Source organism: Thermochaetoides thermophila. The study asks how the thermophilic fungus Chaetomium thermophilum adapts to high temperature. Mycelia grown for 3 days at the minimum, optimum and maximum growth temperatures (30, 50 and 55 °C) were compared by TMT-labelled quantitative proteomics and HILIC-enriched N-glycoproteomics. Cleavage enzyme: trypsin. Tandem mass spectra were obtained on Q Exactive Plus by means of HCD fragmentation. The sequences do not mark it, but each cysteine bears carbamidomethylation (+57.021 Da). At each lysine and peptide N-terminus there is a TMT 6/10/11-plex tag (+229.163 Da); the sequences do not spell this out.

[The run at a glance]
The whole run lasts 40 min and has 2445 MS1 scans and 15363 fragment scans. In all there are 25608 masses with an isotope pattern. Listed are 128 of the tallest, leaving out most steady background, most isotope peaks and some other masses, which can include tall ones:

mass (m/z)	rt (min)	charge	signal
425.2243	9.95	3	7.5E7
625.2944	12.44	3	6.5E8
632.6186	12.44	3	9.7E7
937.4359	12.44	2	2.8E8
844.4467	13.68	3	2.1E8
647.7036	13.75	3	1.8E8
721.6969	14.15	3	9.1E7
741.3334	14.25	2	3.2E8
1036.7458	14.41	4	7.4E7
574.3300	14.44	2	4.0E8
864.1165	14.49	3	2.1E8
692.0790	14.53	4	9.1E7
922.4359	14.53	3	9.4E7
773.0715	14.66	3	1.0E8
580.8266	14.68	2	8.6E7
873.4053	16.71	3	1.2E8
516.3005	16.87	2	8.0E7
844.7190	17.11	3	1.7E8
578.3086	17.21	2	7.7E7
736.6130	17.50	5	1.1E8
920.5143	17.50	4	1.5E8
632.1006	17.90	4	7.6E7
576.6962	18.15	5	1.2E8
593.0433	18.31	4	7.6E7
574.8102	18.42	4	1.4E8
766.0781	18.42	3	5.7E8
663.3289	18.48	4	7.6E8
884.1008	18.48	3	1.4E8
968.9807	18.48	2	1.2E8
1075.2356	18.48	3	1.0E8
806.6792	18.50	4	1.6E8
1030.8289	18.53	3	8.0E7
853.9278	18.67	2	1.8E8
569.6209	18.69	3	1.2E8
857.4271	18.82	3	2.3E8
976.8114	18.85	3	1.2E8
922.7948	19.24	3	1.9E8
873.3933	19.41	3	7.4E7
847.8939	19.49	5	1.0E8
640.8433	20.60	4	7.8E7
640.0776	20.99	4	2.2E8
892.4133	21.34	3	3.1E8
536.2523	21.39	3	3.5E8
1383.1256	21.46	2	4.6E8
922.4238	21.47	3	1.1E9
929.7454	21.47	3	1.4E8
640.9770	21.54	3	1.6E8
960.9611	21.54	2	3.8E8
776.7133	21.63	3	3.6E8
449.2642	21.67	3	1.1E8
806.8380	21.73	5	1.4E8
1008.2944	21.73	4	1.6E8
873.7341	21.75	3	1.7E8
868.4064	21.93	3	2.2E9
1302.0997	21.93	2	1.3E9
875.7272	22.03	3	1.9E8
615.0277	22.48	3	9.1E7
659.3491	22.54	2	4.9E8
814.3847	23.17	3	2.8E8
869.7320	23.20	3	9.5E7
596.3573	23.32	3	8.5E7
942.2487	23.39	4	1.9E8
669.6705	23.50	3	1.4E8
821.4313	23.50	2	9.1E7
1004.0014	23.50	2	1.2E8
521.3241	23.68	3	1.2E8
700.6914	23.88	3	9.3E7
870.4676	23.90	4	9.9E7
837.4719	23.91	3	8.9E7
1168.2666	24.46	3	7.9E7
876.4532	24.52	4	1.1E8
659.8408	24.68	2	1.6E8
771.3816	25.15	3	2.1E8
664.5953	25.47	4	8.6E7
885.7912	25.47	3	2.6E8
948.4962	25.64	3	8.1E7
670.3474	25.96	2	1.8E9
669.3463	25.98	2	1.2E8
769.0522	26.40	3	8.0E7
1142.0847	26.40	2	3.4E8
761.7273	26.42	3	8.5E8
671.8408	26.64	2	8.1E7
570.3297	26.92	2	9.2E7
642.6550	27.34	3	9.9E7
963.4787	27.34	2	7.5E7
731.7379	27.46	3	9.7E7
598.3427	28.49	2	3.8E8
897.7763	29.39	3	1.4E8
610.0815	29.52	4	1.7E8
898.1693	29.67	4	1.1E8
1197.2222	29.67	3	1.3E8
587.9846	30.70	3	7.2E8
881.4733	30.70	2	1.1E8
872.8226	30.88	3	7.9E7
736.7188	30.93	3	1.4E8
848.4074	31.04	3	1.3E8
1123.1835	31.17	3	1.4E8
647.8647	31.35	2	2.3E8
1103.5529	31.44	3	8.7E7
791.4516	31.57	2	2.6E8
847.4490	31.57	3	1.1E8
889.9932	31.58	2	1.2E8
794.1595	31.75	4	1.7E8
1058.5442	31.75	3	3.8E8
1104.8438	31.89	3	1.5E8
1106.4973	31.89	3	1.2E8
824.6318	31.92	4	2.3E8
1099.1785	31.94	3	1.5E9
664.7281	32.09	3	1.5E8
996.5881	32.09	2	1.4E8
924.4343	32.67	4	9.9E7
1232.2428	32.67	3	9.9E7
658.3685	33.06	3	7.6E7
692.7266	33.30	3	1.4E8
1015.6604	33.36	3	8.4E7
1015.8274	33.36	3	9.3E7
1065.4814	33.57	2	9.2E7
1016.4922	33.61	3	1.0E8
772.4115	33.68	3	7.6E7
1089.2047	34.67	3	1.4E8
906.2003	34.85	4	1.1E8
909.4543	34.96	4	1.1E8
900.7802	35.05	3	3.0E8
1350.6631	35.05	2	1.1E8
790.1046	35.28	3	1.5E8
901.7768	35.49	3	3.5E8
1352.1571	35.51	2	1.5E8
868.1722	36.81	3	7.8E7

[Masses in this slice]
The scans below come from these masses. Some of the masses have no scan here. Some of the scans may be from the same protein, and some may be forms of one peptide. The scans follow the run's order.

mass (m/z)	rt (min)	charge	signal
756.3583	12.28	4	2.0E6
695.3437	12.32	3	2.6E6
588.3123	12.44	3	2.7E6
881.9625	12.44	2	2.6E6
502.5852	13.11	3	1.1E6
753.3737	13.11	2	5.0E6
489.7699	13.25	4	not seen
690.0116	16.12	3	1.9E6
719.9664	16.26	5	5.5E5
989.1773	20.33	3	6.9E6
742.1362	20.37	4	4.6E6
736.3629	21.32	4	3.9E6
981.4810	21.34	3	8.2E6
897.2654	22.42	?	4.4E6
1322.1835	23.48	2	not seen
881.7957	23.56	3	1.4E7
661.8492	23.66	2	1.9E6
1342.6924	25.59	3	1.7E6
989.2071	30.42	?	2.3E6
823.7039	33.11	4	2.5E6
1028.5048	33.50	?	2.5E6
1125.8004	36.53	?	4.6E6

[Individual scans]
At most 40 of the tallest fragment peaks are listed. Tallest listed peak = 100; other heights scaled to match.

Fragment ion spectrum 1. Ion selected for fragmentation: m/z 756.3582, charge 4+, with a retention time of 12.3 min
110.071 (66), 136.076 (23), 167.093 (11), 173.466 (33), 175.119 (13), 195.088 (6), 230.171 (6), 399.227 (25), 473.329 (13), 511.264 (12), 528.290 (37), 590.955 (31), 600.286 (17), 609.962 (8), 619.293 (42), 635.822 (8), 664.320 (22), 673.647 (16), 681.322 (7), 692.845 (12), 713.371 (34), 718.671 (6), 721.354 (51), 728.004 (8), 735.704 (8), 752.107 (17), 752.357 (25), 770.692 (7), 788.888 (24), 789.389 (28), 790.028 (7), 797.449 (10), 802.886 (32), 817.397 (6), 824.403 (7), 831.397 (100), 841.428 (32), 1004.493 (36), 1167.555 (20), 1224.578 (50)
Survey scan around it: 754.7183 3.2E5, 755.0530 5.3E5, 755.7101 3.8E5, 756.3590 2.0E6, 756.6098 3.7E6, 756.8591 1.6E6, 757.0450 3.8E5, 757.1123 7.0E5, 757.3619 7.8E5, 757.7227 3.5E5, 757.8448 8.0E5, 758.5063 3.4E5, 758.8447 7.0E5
Putative IDs:
  QRPADGSQGGSGGGYGHGYYQGQPQQR	very strong, 99%
What each peak is: Imm-H 110.071, Imm-Y 136.076, internal-GH-CO 167.093, y1 175.119, internal-GH 195.088, cleaved tag 230.171, b5++ 399.227, y4-NH3 511.264, y4 528.290, b17+++ 600.286, b18+++ 619.293, b11++ 635.822, b19+++ 673.647, y11++ 681.322, b13++ 692.845, y6 713.371, b14++ 721.354, b20+++ 728.004, prec-NH3++++ 752.107, prec-NH3++++ isotope 752.357, b21+++ 770.692, b5 797.449, b15++ 802.886, y7-NH3 824.403, b16++ 831.397, y7 841.428, y8 1004.493, y9 1167.555, y10 1224.578

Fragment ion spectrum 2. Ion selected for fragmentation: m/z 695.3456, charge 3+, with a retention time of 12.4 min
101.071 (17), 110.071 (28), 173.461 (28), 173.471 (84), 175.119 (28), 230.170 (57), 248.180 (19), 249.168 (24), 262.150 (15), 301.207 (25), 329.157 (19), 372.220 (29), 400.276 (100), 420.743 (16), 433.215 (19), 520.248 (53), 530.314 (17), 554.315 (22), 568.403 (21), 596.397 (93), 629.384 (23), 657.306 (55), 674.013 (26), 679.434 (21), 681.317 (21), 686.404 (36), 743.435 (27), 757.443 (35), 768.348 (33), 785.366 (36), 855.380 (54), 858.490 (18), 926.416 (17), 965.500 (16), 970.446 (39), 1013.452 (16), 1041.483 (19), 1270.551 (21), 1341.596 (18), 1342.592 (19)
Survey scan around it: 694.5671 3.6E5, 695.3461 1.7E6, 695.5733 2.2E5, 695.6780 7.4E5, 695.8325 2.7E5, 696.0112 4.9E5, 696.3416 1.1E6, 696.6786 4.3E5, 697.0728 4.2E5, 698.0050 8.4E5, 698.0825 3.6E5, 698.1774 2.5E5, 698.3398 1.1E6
Putative IDs:
  AVPVM[Oxidation]AGGDAGQQHSSGNR	very strong, 99%
What each peak is: Imm-Q 101.071, Imm-H 110.071, y1 175.119, cleaved tag 230.170, b1 301.207, y6++ 329.157, b2 400.276, y4 433.215, y5 520.248, a4 568.403, b4 596.397, y6 657.306, prec-CH4SO+++ 674.013, b5-CH4SO 679.434, b5 743.435, y7 785.366, y9 970.446, y10 1041.483, y13 1270.551, y14 1341.596, y14 isotope 1342.592

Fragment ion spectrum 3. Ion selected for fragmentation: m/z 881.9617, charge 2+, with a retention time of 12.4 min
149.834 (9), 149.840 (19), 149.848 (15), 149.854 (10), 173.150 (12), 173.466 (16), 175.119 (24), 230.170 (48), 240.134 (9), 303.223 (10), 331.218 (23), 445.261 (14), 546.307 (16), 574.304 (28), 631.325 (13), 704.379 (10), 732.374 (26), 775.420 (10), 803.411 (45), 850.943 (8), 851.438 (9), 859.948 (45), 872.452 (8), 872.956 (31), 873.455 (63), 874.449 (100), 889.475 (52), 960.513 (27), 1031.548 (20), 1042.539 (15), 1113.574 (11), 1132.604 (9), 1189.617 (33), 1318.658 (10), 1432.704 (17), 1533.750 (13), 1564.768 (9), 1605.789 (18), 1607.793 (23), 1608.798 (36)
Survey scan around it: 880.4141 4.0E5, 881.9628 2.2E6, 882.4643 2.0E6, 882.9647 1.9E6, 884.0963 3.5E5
Putative IDs:
  TNEGTAAPAATTATTR	very strong, 99%
What each peak is: y1 175.119, cleaved tag 230.170, internal-AAP 240.134, a1 303.223, b1 331.218, b2 445.261, a3 546.307, b3 574.304, b4 631.325, a5 704.379, b5 732.374, a6 775.420, b6 803.411, y9-NH3 872.452, prec-H2O++ 872.956, prec-NH3++ 873.455, b7 874.449, y9 889.475, y10 960.513, y11 1031.548, b9 1042.539, b10 1113.574, y12 1132.604, y13 1189.617, y14 1318.658, y15 1432.704

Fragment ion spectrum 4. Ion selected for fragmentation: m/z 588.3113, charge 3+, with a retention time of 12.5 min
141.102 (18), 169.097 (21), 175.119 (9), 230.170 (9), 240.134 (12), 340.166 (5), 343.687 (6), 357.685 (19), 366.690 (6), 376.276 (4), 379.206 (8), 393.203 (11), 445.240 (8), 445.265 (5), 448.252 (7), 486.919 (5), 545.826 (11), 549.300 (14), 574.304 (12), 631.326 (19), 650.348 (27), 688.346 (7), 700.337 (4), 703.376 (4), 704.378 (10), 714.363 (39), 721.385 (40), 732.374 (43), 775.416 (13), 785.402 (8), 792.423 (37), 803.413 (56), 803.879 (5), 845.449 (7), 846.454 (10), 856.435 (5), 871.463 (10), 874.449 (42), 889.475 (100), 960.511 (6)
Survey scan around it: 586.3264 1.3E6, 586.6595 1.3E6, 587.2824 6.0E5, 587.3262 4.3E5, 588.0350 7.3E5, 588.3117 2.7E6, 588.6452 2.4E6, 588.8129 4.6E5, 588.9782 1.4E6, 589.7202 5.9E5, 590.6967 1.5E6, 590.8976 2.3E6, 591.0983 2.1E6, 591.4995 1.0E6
The same neutral mass as scan 3, at another charge and at about the same time. Recurring here: scan 3's b3, b4, b5, b6, b7, y1, y9 and y10.
Putative IDs:
  TNEGTAAPAATTATTR	very strong, 99%
What each peak is: internal-AP-CO 141.102, internal-AP 169.097, y1 175.119, cleaved tag 230.170, internal-AAP 240.134, y9++ 445.240, b2 445.265, y4 448.252, y5 549.300, b3 574.304, b4 631.326, y6 650.348, y7-H2O 703.376, a5 704.378, b5-H2O 714.363, y7 721.385, b5 732.374, a6 775.416, b6-H2O 785.402, y8 792.423, b6 803.413, a7 846.454, b7-H2O 856.435, y9-H2O 871.463, b7 874.449, y9 889.475, y10 960.511

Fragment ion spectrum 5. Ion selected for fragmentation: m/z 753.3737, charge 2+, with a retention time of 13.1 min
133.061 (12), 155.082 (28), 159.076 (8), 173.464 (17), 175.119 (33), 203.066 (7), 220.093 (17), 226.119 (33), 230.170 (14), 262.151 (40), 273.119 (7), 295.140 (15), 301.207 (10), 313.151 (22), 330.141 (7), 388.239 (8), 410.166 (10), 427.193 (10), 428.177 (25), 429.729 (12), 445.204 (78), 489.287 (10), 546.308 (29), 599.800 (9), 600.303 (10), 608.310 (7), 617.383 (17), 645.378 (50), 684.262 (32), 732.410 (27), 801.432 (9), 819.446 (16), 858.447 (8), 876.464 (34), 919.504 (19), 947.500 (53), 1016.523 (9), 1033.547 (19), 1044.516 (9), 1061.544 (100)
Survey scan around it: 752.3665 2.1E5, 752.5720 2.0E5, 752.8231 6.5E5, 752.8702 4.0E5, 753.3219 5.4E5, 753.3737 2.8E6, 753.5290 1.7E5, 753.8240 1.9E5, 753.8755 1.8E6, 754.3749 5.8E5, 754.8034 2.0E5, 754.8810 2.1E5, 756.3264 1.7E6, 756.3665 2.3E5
Putative IDs:
  ASTGVSSGANPGASN	very strong, 99%
What each peak is: y1 133.061, internal-PG 155.082, internal-TG 159.076, y2-NH3 203.066, y2 220.093, internal-PGA 226.119, cleaved tag 230.170, y3-H2O 273.119, b1 301.207, internal-PGAS 313.151, y4-H2O 330.141, b2 388.239, y5-H2O 427.193, y5-NH3 428.177, y5 445.204, b3 489.287, b4 546.308, a5 617.383, b5 645.378, b6 732.410, b7-H2O 801.432, b7 819.446, b8-H2O 858.447, b8 876.464, a9 919.504, b9 947.500, a10 1033.547, b10-NH3 1044.516, b10 1061.544

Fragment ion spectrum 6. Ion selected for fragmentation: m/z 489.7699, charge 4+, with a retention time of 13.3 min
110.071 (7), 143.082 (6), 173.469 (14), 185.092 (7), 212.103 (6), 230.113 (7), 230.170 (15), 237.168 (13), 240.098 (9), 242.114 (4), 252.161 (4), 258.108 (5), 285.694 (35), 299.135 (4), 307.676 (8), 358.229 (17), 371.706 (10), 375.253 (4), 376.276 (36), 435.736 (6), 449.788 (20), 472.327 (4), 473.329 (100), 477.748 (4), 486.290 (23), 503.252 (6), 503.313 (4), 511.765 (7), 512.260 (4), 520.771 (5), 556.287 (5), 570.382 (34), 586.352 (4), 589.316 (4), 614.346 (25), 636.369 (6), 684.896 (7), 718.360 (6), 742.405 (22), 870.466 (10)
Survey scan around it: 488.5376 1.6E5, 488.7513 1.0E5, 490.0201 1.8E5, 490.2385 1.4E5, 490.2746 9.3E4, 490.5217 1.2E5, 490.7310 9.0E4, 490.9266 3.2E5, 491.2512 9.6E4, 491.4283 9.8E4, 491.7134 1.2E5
Putative IDs:
  QQQQQTSAAADPPK	very strong, 99%
What each peak is: internal-AA 143.082, internal-QT-H2O 212.103, internal-QT 230.113, cleaved tag 230.170, y2++ 237.168, internal-AAD 258.108, y3++ 285.694, b1 358.229, y1 376.276, y2 473.329, b2 486.290, y3 570.382, a3 586.352, b3 614.346, b4 742.405, b5 870.466

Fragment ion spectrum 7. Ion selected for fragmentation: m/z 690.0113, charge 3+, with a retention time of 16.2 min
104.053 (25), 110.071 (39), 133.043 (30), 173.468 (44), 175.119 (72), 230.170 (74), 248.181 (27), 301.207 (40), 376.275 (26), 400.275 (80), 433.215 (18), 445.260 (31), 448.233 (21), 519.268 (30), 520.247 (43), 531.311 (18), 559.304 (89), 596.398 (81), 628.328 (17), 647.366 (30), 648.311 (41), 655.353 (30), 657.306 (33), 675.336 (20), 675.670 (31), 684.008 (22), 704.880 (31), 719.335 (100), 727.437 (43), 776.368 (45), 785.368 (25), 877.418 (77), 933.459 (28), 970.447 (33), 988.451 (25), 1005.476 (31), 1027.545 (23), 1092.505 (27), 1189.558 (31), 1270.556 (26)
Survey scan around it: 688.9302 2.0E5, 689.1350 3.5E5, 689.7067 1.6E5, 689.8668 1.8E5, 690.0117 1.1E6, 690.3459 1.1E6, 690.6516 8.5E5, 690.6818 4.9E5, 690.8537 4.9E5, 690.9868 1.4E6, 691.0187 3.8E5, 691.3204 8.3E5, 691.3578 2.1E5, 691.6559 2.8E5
Compared with scan 2, this peptide measures about 16.00 Da lighter. The peaks in common include that scan's b4, y1, y4, y5, y6, y7, y9 and y13. Shifted by that mass: that scan's b5 to 727.437.
Putative IDs:
  AVPVMAGGDAGQQHSSGNR	very strong, 99%
What each peak is: Imm-M 104.053, Imm-H 110.071, y1 175.119, cleaved tag 230.170, b1 301.207, b2 400.275, y4 433.215, y5 520.247, b4 596.398, y6 657.306, prec-H2O+++ 684.008, b5 727.437, y7 785.368, y9 970.447, b9 1027.545, y13 1270.556

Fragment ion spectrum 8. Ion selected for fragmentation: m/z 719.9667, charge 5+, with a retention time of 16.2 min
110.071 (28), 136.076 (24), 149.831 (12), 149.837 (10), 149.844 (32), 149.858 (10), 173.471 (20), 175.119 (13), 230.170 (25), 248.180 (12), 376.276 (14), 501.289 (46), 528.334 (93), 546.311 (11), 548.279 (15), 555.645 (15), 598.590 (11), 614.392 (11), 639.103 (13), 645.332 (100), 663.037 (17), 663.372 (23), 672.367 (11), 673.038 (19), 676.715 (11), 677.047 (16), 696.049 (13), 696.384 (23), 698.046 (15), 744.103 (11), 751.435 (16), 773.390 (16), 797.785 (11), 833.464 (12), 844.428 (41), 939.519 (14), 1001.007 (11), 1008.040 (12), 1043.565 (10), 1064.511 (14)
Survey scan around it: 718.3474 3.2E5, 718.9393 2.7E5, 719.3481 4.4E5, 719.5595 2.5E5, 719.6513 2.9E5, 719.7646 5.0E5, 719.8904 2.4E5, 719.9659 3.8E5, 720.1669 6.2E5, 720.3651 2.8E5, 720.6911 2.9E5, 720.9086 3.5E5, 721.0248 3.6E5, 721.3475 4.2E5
Putative IDs:
  KPVGTGGPPHDYVGGHAPSNM[Oxidation]GYAQPGSQTR via the M+1 peak	strong, 85%
What each peak is: Imm-H 110.071, Imm-Y 136.076, y1 175.119, cleaved tag 230.170, b11+++ 501.289, b7++ 528.334, y5 548.279, b12+++ 555.645, y6 645.332, b16+++ 672.367, b17+++ 696.049, b17+++ isotope 696.384, b11++ 751.435, y7 773.390, y8 844.428, b15++ 939.519, b16++ 1008.040, b17++ 1043.565, y10 1064.511

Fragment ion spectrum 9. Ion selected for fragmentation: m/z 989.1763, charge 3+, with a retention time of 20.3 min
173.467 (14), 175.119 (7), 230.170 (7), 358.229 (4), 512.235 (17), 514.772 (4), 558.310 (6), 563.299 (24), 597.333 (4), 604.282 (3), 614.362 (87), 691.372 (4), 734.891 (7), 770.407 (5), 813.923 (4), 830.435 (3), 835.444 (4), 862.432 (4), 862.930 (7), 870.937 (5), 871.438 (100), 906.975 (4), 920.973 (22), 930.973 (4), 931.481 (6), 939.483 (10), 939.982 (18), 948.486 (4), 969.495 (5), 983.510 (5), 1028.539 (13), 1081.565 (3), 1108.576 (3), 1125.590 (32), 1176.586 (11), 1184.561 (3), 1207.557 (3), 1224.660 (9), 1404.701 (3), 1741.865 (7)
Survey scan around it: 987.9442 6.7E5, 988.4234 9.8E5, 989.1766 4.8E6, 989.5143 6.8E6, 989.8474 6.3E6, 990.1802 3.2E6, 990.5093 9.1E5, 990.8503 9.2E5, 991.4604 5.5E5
Putative IDs:
  QAEQRPSVAGAGSASDVPPTTDPLTQR	very strong, 99%
What each peak is: y1 175.119, cleaved tag 230.170, b1 358.229, internal-PPTTD 512.235, y9++ 514.772, b3 558.310, y10++ 563.299, y5-NH3 597.333, y5 614.362, b12++ 691.372, b13++ 734.891, b14++ 770.407, b15++ 813.923, y7 830.435, b16-H2O++ 862.432, b16-NH3++ 862.930, b16++ 871.438, b17++ 920.973, y8 931.481, b18++ 969.495, prec-NH3+++ 983.510, y9 1028.539, y10 1125.590, b22++ 1176.586, y11 1224.660, b16 1741.865

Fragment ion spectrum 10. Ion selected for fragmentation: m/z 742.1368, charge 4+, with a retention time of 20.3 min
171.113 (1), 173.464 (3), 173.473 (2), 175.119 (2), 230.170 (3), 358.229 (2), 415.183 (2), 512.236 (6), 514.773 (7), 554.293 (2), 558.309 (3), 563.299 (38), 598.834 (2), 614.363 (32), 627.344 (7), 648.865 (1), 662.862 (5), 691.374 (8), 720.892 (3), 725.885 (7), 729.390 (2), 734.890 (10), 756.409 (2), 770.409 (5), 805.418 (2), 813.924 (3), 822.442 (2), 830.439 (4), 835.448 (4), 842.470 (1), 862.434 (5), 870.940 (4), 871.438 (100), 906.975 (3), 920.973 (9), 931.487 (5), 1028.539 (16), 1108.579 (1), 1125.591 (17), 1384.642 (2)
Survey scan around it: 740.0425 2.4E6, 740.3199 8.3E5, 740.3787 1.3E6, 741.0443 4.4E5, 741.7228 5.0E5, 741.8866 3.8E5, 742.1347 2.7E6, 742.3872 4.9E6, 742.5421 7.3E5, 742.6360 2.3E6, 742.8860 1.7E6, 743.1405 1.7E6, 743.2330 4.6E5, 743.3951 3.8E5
Same neutral mass as scan 9, at another charge and at about the same time. The peaks in common include scan 9's y1, y5, y7, y8, y9, y9++, y10 and y10++.
Putative IDs:
  QAEQRPSVAGAGSASDVPPTTDPLTQR	very strong, 99%
What each peak is: internal-VA 171.113, y1 175.119, cleaved tag 230.170, b1 358.229, internal-PTTD 415.183, internal-PPTTD 512.236, y9++ 514.773, y10-H2O++ 554.293, b3 558.309, y10++ 563.299, b9++ 598.834, y5 614.363, b10++ 627.344, b11++ 662.862, b12++ 691.374, b13-H2O++ 725.885, y6 729.390, b13++ 734.890, b14++ 770.409, b15-NH3++ 805.418, b15++ 813.924, y7 830.439, b5 842.470, b16-H2O++ 862.434, b16++ 871.438, b17++ 920.973, y8 931.487, y9 1028.539, y10 1125.591

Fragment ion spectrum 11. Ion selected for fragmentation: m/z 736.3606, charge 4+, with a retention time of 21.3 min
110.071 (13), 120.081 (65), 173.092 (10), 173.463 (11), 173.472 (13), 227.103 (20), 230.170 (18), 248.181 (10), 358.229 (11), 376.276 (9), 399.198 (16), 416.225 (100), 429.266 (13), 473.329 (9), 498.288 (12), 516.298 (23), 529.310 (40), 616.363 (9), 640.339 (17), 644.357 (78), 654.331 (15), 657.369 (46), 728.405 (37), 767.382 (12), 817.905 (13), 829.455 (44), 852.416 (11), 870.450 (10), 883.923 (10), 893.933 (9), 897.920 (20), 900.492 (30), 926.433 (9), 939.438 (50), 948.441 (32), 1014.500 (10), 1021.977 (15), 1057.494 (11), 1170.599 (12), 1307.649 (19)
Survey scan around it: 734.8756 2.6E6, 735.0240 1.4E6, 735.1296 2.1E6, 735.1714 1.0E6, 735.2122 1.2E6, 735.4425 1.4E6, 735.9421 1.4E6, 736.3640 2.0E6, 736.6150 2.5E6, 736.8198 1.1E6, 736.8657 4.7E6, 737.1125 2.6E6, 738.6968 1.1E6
Putative IDs:
  QASQPESGVGHPETCTFATAQLPSGR	very strong, 99%
What each peak is: Imm-H 110.071, Imm-F 120.081, internal-AT 173.092, internal-PE 227.103, cleaved tag 230.170, b1 358.229, y4-NH3 399.198, y4 416.225, b2 429.266, b3-H2O 498.288, b3 516.298, y5 529.310, a4 616.363, y6-NH3 640.339, b4 644.357, b11++ 654.331, y6 657.369, y7 728.405, b13++ 767.382, b14++ 817.905, y8 829.455, b6 870.450, b15++ 897.920, y9 900.492, b16-H2O++ 939.438, b16++ 948.441, b8 1014.500, b17++ 1021.977, b18++ 1057.494, b10 1170.599, b11 1307.649

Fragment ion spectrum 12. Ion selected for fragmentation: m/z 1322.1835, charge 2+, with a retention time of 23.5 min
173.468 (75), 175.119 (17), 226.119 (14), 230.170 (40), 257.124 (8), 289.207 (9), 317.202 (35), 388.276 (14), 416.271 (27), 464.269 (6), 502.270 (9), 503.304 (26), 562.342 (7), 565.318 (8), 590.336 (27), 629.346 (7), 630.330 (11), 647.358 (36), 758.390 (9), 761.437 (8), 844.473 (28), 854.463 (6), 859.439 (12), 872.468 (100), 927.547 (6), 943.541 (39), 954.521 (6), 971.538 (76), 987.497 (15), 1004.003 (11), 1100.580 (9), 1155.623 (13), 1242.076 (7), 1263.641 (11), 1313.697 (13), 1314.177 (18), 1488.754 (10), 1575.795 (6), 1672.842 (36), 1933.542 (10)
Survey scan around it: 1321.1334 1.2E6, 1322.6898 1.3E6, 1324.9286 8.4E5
Putative IDs:
  SVSSGPQVPSPQYLQTQQQQAR	very strong, 99%
What each peak is: y1 175.119, internal-PQ 226.119, cleaved tag 230.170, internal-QQ 257.124, a1 289.207, b1 317.202, a2 388.276, b2 416.271, y4 502.270, b3 503.304, a4 562.342, b4 590.336, b5-H2O 629.346, y5 630.330, b5 647.358, y6 758.390, a7 844.473, b7-H2O 854.463, y7 859.439, b7 872.468, a8 943.541, b8 971.538, y8 987.497, y9 1100.580, b10 1155.623, y10 1263.641, y12 1488.754, y13 1575.795, y14 1672.842

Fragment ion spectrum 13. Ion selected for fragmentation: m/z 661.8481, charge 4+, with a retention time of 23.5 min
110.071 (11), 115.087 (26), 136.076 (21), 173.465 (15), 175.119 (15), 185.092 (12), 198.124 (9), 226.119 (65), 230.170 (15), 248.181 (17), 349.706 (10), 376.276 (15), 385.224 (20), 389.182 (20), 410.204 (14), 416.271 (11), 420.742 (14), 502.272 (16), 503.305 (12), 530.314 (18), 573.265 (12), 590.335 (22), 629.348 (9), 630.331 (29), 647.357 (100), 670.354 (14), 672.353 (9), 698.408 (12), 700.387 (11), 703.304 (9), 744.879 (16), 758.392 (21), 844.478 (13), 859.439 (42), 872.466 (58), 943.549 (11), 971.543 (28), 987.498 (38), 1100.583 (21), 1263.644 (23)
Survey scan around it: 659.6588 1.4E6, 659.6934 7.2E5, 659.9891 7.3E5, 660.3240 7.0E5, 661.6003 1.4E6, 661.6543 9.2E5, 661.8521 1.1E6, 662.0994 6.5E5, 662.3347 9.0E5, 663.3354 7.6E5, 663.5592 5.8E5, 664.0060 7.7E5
Putative IDs:
  SVSSGPQVPSPQYLQTQQQQAR via the M+1 peak	very strong, 99%
What each peak is: Imm-Y 136.076, y1 175.119, internal-PS 185.092, internal-PQ-CO 198.124, internal-PQ 226.119, cleaved tag 230.170, internal-PQY 389.182, internal-PSPQ 410.204, b2 416.271, y4 502.272, b3 503.305, internal-PSPQY 573.265, b4 590.335, b5-H2O 629.348, y5 630.331, b5 647.357, y12++ 744.879, y6 758.392, a7 844.478, y7 859.439, b7 872.466, b8 971.543, y8 987.498, y9 1100.583, y10 1263.644

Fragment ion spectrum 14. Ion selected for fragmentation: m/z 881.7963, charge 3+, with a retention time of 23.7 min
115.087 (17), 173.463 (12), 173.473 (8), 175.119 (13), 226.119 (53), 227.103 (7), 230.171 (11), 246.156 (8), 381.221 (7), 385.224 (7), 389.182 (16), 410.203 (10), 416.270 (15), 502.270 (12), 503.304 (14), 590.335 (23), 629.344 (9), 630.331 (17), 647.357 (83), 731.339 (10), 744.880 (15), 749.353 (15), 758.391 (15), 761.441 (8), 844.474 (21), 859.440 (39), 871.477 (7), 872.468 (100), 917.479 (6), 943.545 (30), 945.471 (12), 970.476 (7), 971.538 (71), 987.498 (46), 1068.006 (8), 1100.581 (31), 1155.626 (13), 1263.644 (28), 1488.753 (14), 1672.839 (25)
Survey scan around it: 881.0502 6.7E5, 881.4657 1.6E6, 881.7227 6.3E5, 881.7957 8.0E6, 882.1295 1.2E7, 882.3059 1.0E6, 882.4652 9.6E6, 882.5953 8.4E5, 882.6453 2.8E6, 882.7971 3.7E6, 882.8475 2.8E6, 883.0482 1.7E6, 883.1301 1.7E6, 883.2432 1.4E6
Same neutral mass as scan 12, in a different charge state and at about the same time. Shared peaks include that scan's y5, y6, y7, y8, y9, y10, y12 and y14.
Putative IDs:
  SVSSGPQVPSPQYLQTQQQQAR	very strong, 99%
What each peak is: y1 175.119, internal-PQ 226.119, cleaved tag 230.171, y2 246.156, internal-PQY 389.182, internal-PSPQ 410.203, b2 416.270, y4 502.270, b3 503.304, b4 590.335, b5-H2O 629.344, y5 630.331, b5 647.357, y12++ 744.880, y6 758.391, a7 844.474, y7 859.440, b7 872.468, a8 943.545, y8-NH3 970.476, b8 971.538, y8 987.498, y9 1100.581, b10 1155.626, y10 1263.644, y12 1488.753, y14 1672.839

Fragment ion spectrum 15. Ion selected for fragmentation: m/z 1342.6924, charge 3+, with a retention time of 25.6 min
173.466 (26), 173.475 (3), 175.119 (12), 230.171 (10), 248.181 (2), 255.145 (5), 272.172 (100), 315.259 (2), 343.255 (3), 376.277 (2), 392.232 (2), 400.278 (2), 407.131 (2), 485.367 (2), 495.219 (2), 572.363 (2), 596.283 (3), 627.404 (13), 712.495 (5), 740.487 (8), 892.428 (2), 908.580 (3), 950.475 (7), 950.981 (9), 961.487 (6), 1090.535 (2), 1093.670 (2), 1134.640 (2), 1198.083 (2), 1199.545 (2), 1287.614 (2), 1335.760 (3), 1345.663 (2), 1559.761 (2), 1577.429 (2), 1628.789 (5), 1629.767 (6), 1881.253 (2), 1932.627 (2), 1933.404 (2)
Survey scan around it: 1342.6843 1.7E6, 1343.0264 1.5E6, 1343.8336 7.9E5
Putative IDs:
  LGLNLPAGQNQPAQPPAN[Deamidated]N[Deamidated]GGQVPGGDRPAQAPGAPDPR	very weak, 25%
  LGLNLPAGQNQPAQPPANNGGQVPGGDRPAQ[Deamidated]APGAPDPR via the M+1 peak	very weak, 20%
  LGLNLPAGQNQPAQPPAN[Deamidated]NGGQVPGGDRPAQAPGAPDPR via the M+1 peak	very weak, 15%
  LGLNLPAGQNQPAQPPANN[Deamidated]GGQVPGGDRPAQ[Deamidated]APGAPDPR	very weak, 15%
What each peak is, taking the likeliest candidate: y1 175.119, cleaved tag 230.171, y2-NH3 255.145, y2 272.172, a1 315.259, b1 343.255, b2 400.278, a3 485.367, internal-PAGQNQ 596.283, b4 627.404, a5 712.495, b5 740.487, b7 908.580, y20++ 950.475, y20++ isotope 950.981, y10-H2O 961.487, b9 1093.670, y25++ 1198.083, b11 1335.760

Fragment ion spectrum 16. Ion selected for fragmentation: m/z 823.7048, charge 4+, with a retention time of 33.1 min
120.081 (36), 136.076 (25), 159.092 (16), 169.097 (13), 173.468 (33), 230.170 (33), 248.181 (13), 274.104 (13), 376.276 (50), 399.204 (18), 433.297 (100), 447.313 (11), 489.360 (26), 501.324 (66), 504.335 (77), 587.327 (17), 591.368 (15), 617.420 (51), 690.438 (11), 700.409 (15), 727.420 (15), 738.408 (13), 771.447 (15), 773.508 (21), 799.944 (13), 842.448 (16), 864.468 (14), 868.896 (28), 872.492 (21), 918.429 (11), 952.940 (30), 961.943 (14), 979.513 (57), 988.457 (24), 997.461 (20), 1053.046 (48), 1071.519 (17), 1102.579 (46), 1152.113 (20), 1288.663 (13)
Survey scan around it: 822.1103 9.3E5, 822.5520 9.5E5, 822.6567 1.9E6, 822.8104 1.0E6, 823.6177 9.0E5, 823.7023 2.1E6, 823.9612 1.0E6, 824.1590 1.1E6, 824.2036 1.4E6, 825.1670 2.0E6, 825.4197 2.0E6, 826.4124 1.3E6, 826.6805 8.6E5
Putative IDs:
  TAVPEN[Deamidated]GGDIGKETEFVVSEGVLAGK	very strong, 99%
What each peak is: Imm-F 120.081, cleaved tag 230.170, internal-SEG 274.104, y1 376.276, y2 433.297, b3 501.324, y3 504.335, y4 617.420, b5 727.420, y6 773.508, b12++ 799.944, b6 842.448, b13++ 864.468, b15++ 979.513, b16++ 1053.046, b9 1071.519, b17++ 1102.579, b18++ 1152.113, b21++ 1288.663

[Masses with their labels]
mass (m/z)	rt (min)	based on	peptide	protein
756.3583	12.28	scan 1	QRPADGSQGGSGGGYGHGYYQGQPQQR	RHO1 GDP-GTP exchange protein 1-like protein (G0RZY6)
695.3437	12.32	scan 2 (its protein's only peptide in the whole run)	AVPVM[Oxidation]AGGDAGQQHSSGNR	intramembrane prenyl-peptidase Rce1 (G0S535) (rests on one peptide)
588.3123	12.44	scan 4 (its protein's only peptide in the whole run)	TNEGTAAPAATTATTR	tRNA pseudouridine(55) synthase (G0SE35) (rests on one peptide)
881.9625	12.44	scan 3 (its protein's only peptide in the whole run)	TNEGTAAPAATTATTR	tRNA pseudouridine(55) synthase (G0SE35) (rests on one peptide)
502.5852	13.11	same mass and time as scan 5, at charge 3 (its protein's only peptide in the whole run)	ASTGVSSGANPGASN	Peroxisomal biogenesis factor 3-like protein (G0S4R0) (rests on one peptide)
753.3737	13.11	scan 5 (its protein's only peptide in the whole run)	ASTGVSSGANPGASN	Peroxisomal biogenesis factor 3-like protein (G0S4R0) (rests on one peptide)
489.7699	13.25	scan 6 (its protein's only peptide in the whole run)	QQQQQTSAAADPPK	Uncharacterized protein (G0RYX1) (rests on one peptide)
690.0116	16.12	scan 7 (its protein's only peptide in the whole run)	AVPVMAGGDAGQQHSSGNR	intramembrane prenyl-peptidase Rce1 (G0S535) (rests on one peptide)
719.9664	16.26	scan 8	KPVGTGGPPHDYVGGHAPSNM[Oxidation]GYAQPGSQTR via the M+1 peak	RHO1 GDP-GTP exchange protein 1-like protein (G0RZY6)
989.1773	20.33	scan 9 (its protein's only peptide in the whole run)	QAEQRPSVAGAGSASDVPPTTDPLTQR	Uncharacterized protein (G0S1M8) (rests on one peptide)
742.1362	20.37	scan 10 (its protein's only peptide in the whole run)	QAEQRPSVAGAGSASDVPPTTDPLTQR	Uncharacterized protein (G0S1M8) (rests on one peptide)
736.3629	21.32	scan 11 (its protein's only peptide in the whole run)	QASQPESGVGHPETCTFATAQLPSGR	pyridoxal 5'-phosphate synthase (G0S578) (rests on one peptide)
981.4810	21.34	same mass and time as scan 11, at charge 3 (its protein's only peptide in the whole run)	QASQPESGVGHPETCTFATAQLPSGR	pyridoxal 5'-phosphate synthase (G0S578) (rests on one peptide)
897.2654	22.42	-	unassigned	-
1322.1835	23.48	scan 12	SVSSGPQVPSPQYLQTQQQQAR	RHO1 GDP-GTP exchange protein 1-like protein (G0RZY6)
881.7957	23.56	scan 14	SVSSGPQVPSPQYLQTQQQQAR	RHO1 GDP-GTP exchange protein 1-like protein (G0RZY6)
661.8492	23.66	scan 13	SVSSGPQVPSPQYLQTQQQQAR via the M+1 peak	RHO1 GDP-GTP exchange protein 1-like protein (G0RZY6)
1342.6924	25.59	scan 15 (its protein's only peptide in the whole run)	LGLNLPAGQNQPAQPPAN[Deamidated]N[Deamidated]GGQVPGGDRPAQAPGAPDPR (only a guess)	RING-type E3 ubiquitin transferase (G0SGY6), if the peptide is right (rests on one peptide)
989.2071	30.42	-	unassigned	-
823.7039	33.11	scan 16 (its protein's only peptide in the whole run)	TAVPEN[Deamidated]GGDIGKETEFVVSEGVLAGK	Dipeptidyl peptidase 3 (G0S0D1) (rests on one peptide)
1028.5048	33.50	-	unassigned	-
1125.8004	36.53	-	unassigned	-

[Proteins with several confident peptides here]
- Scans 1, 8, 12, 13 and 14: 3 peptides of RHO1 GDP-GTP exchange protein 1-like protein (CTHT_0008080, G0RZY6, Chaetomium thermophilum). These scans cover residues 102-150 and 296-326 of its 1306 residues.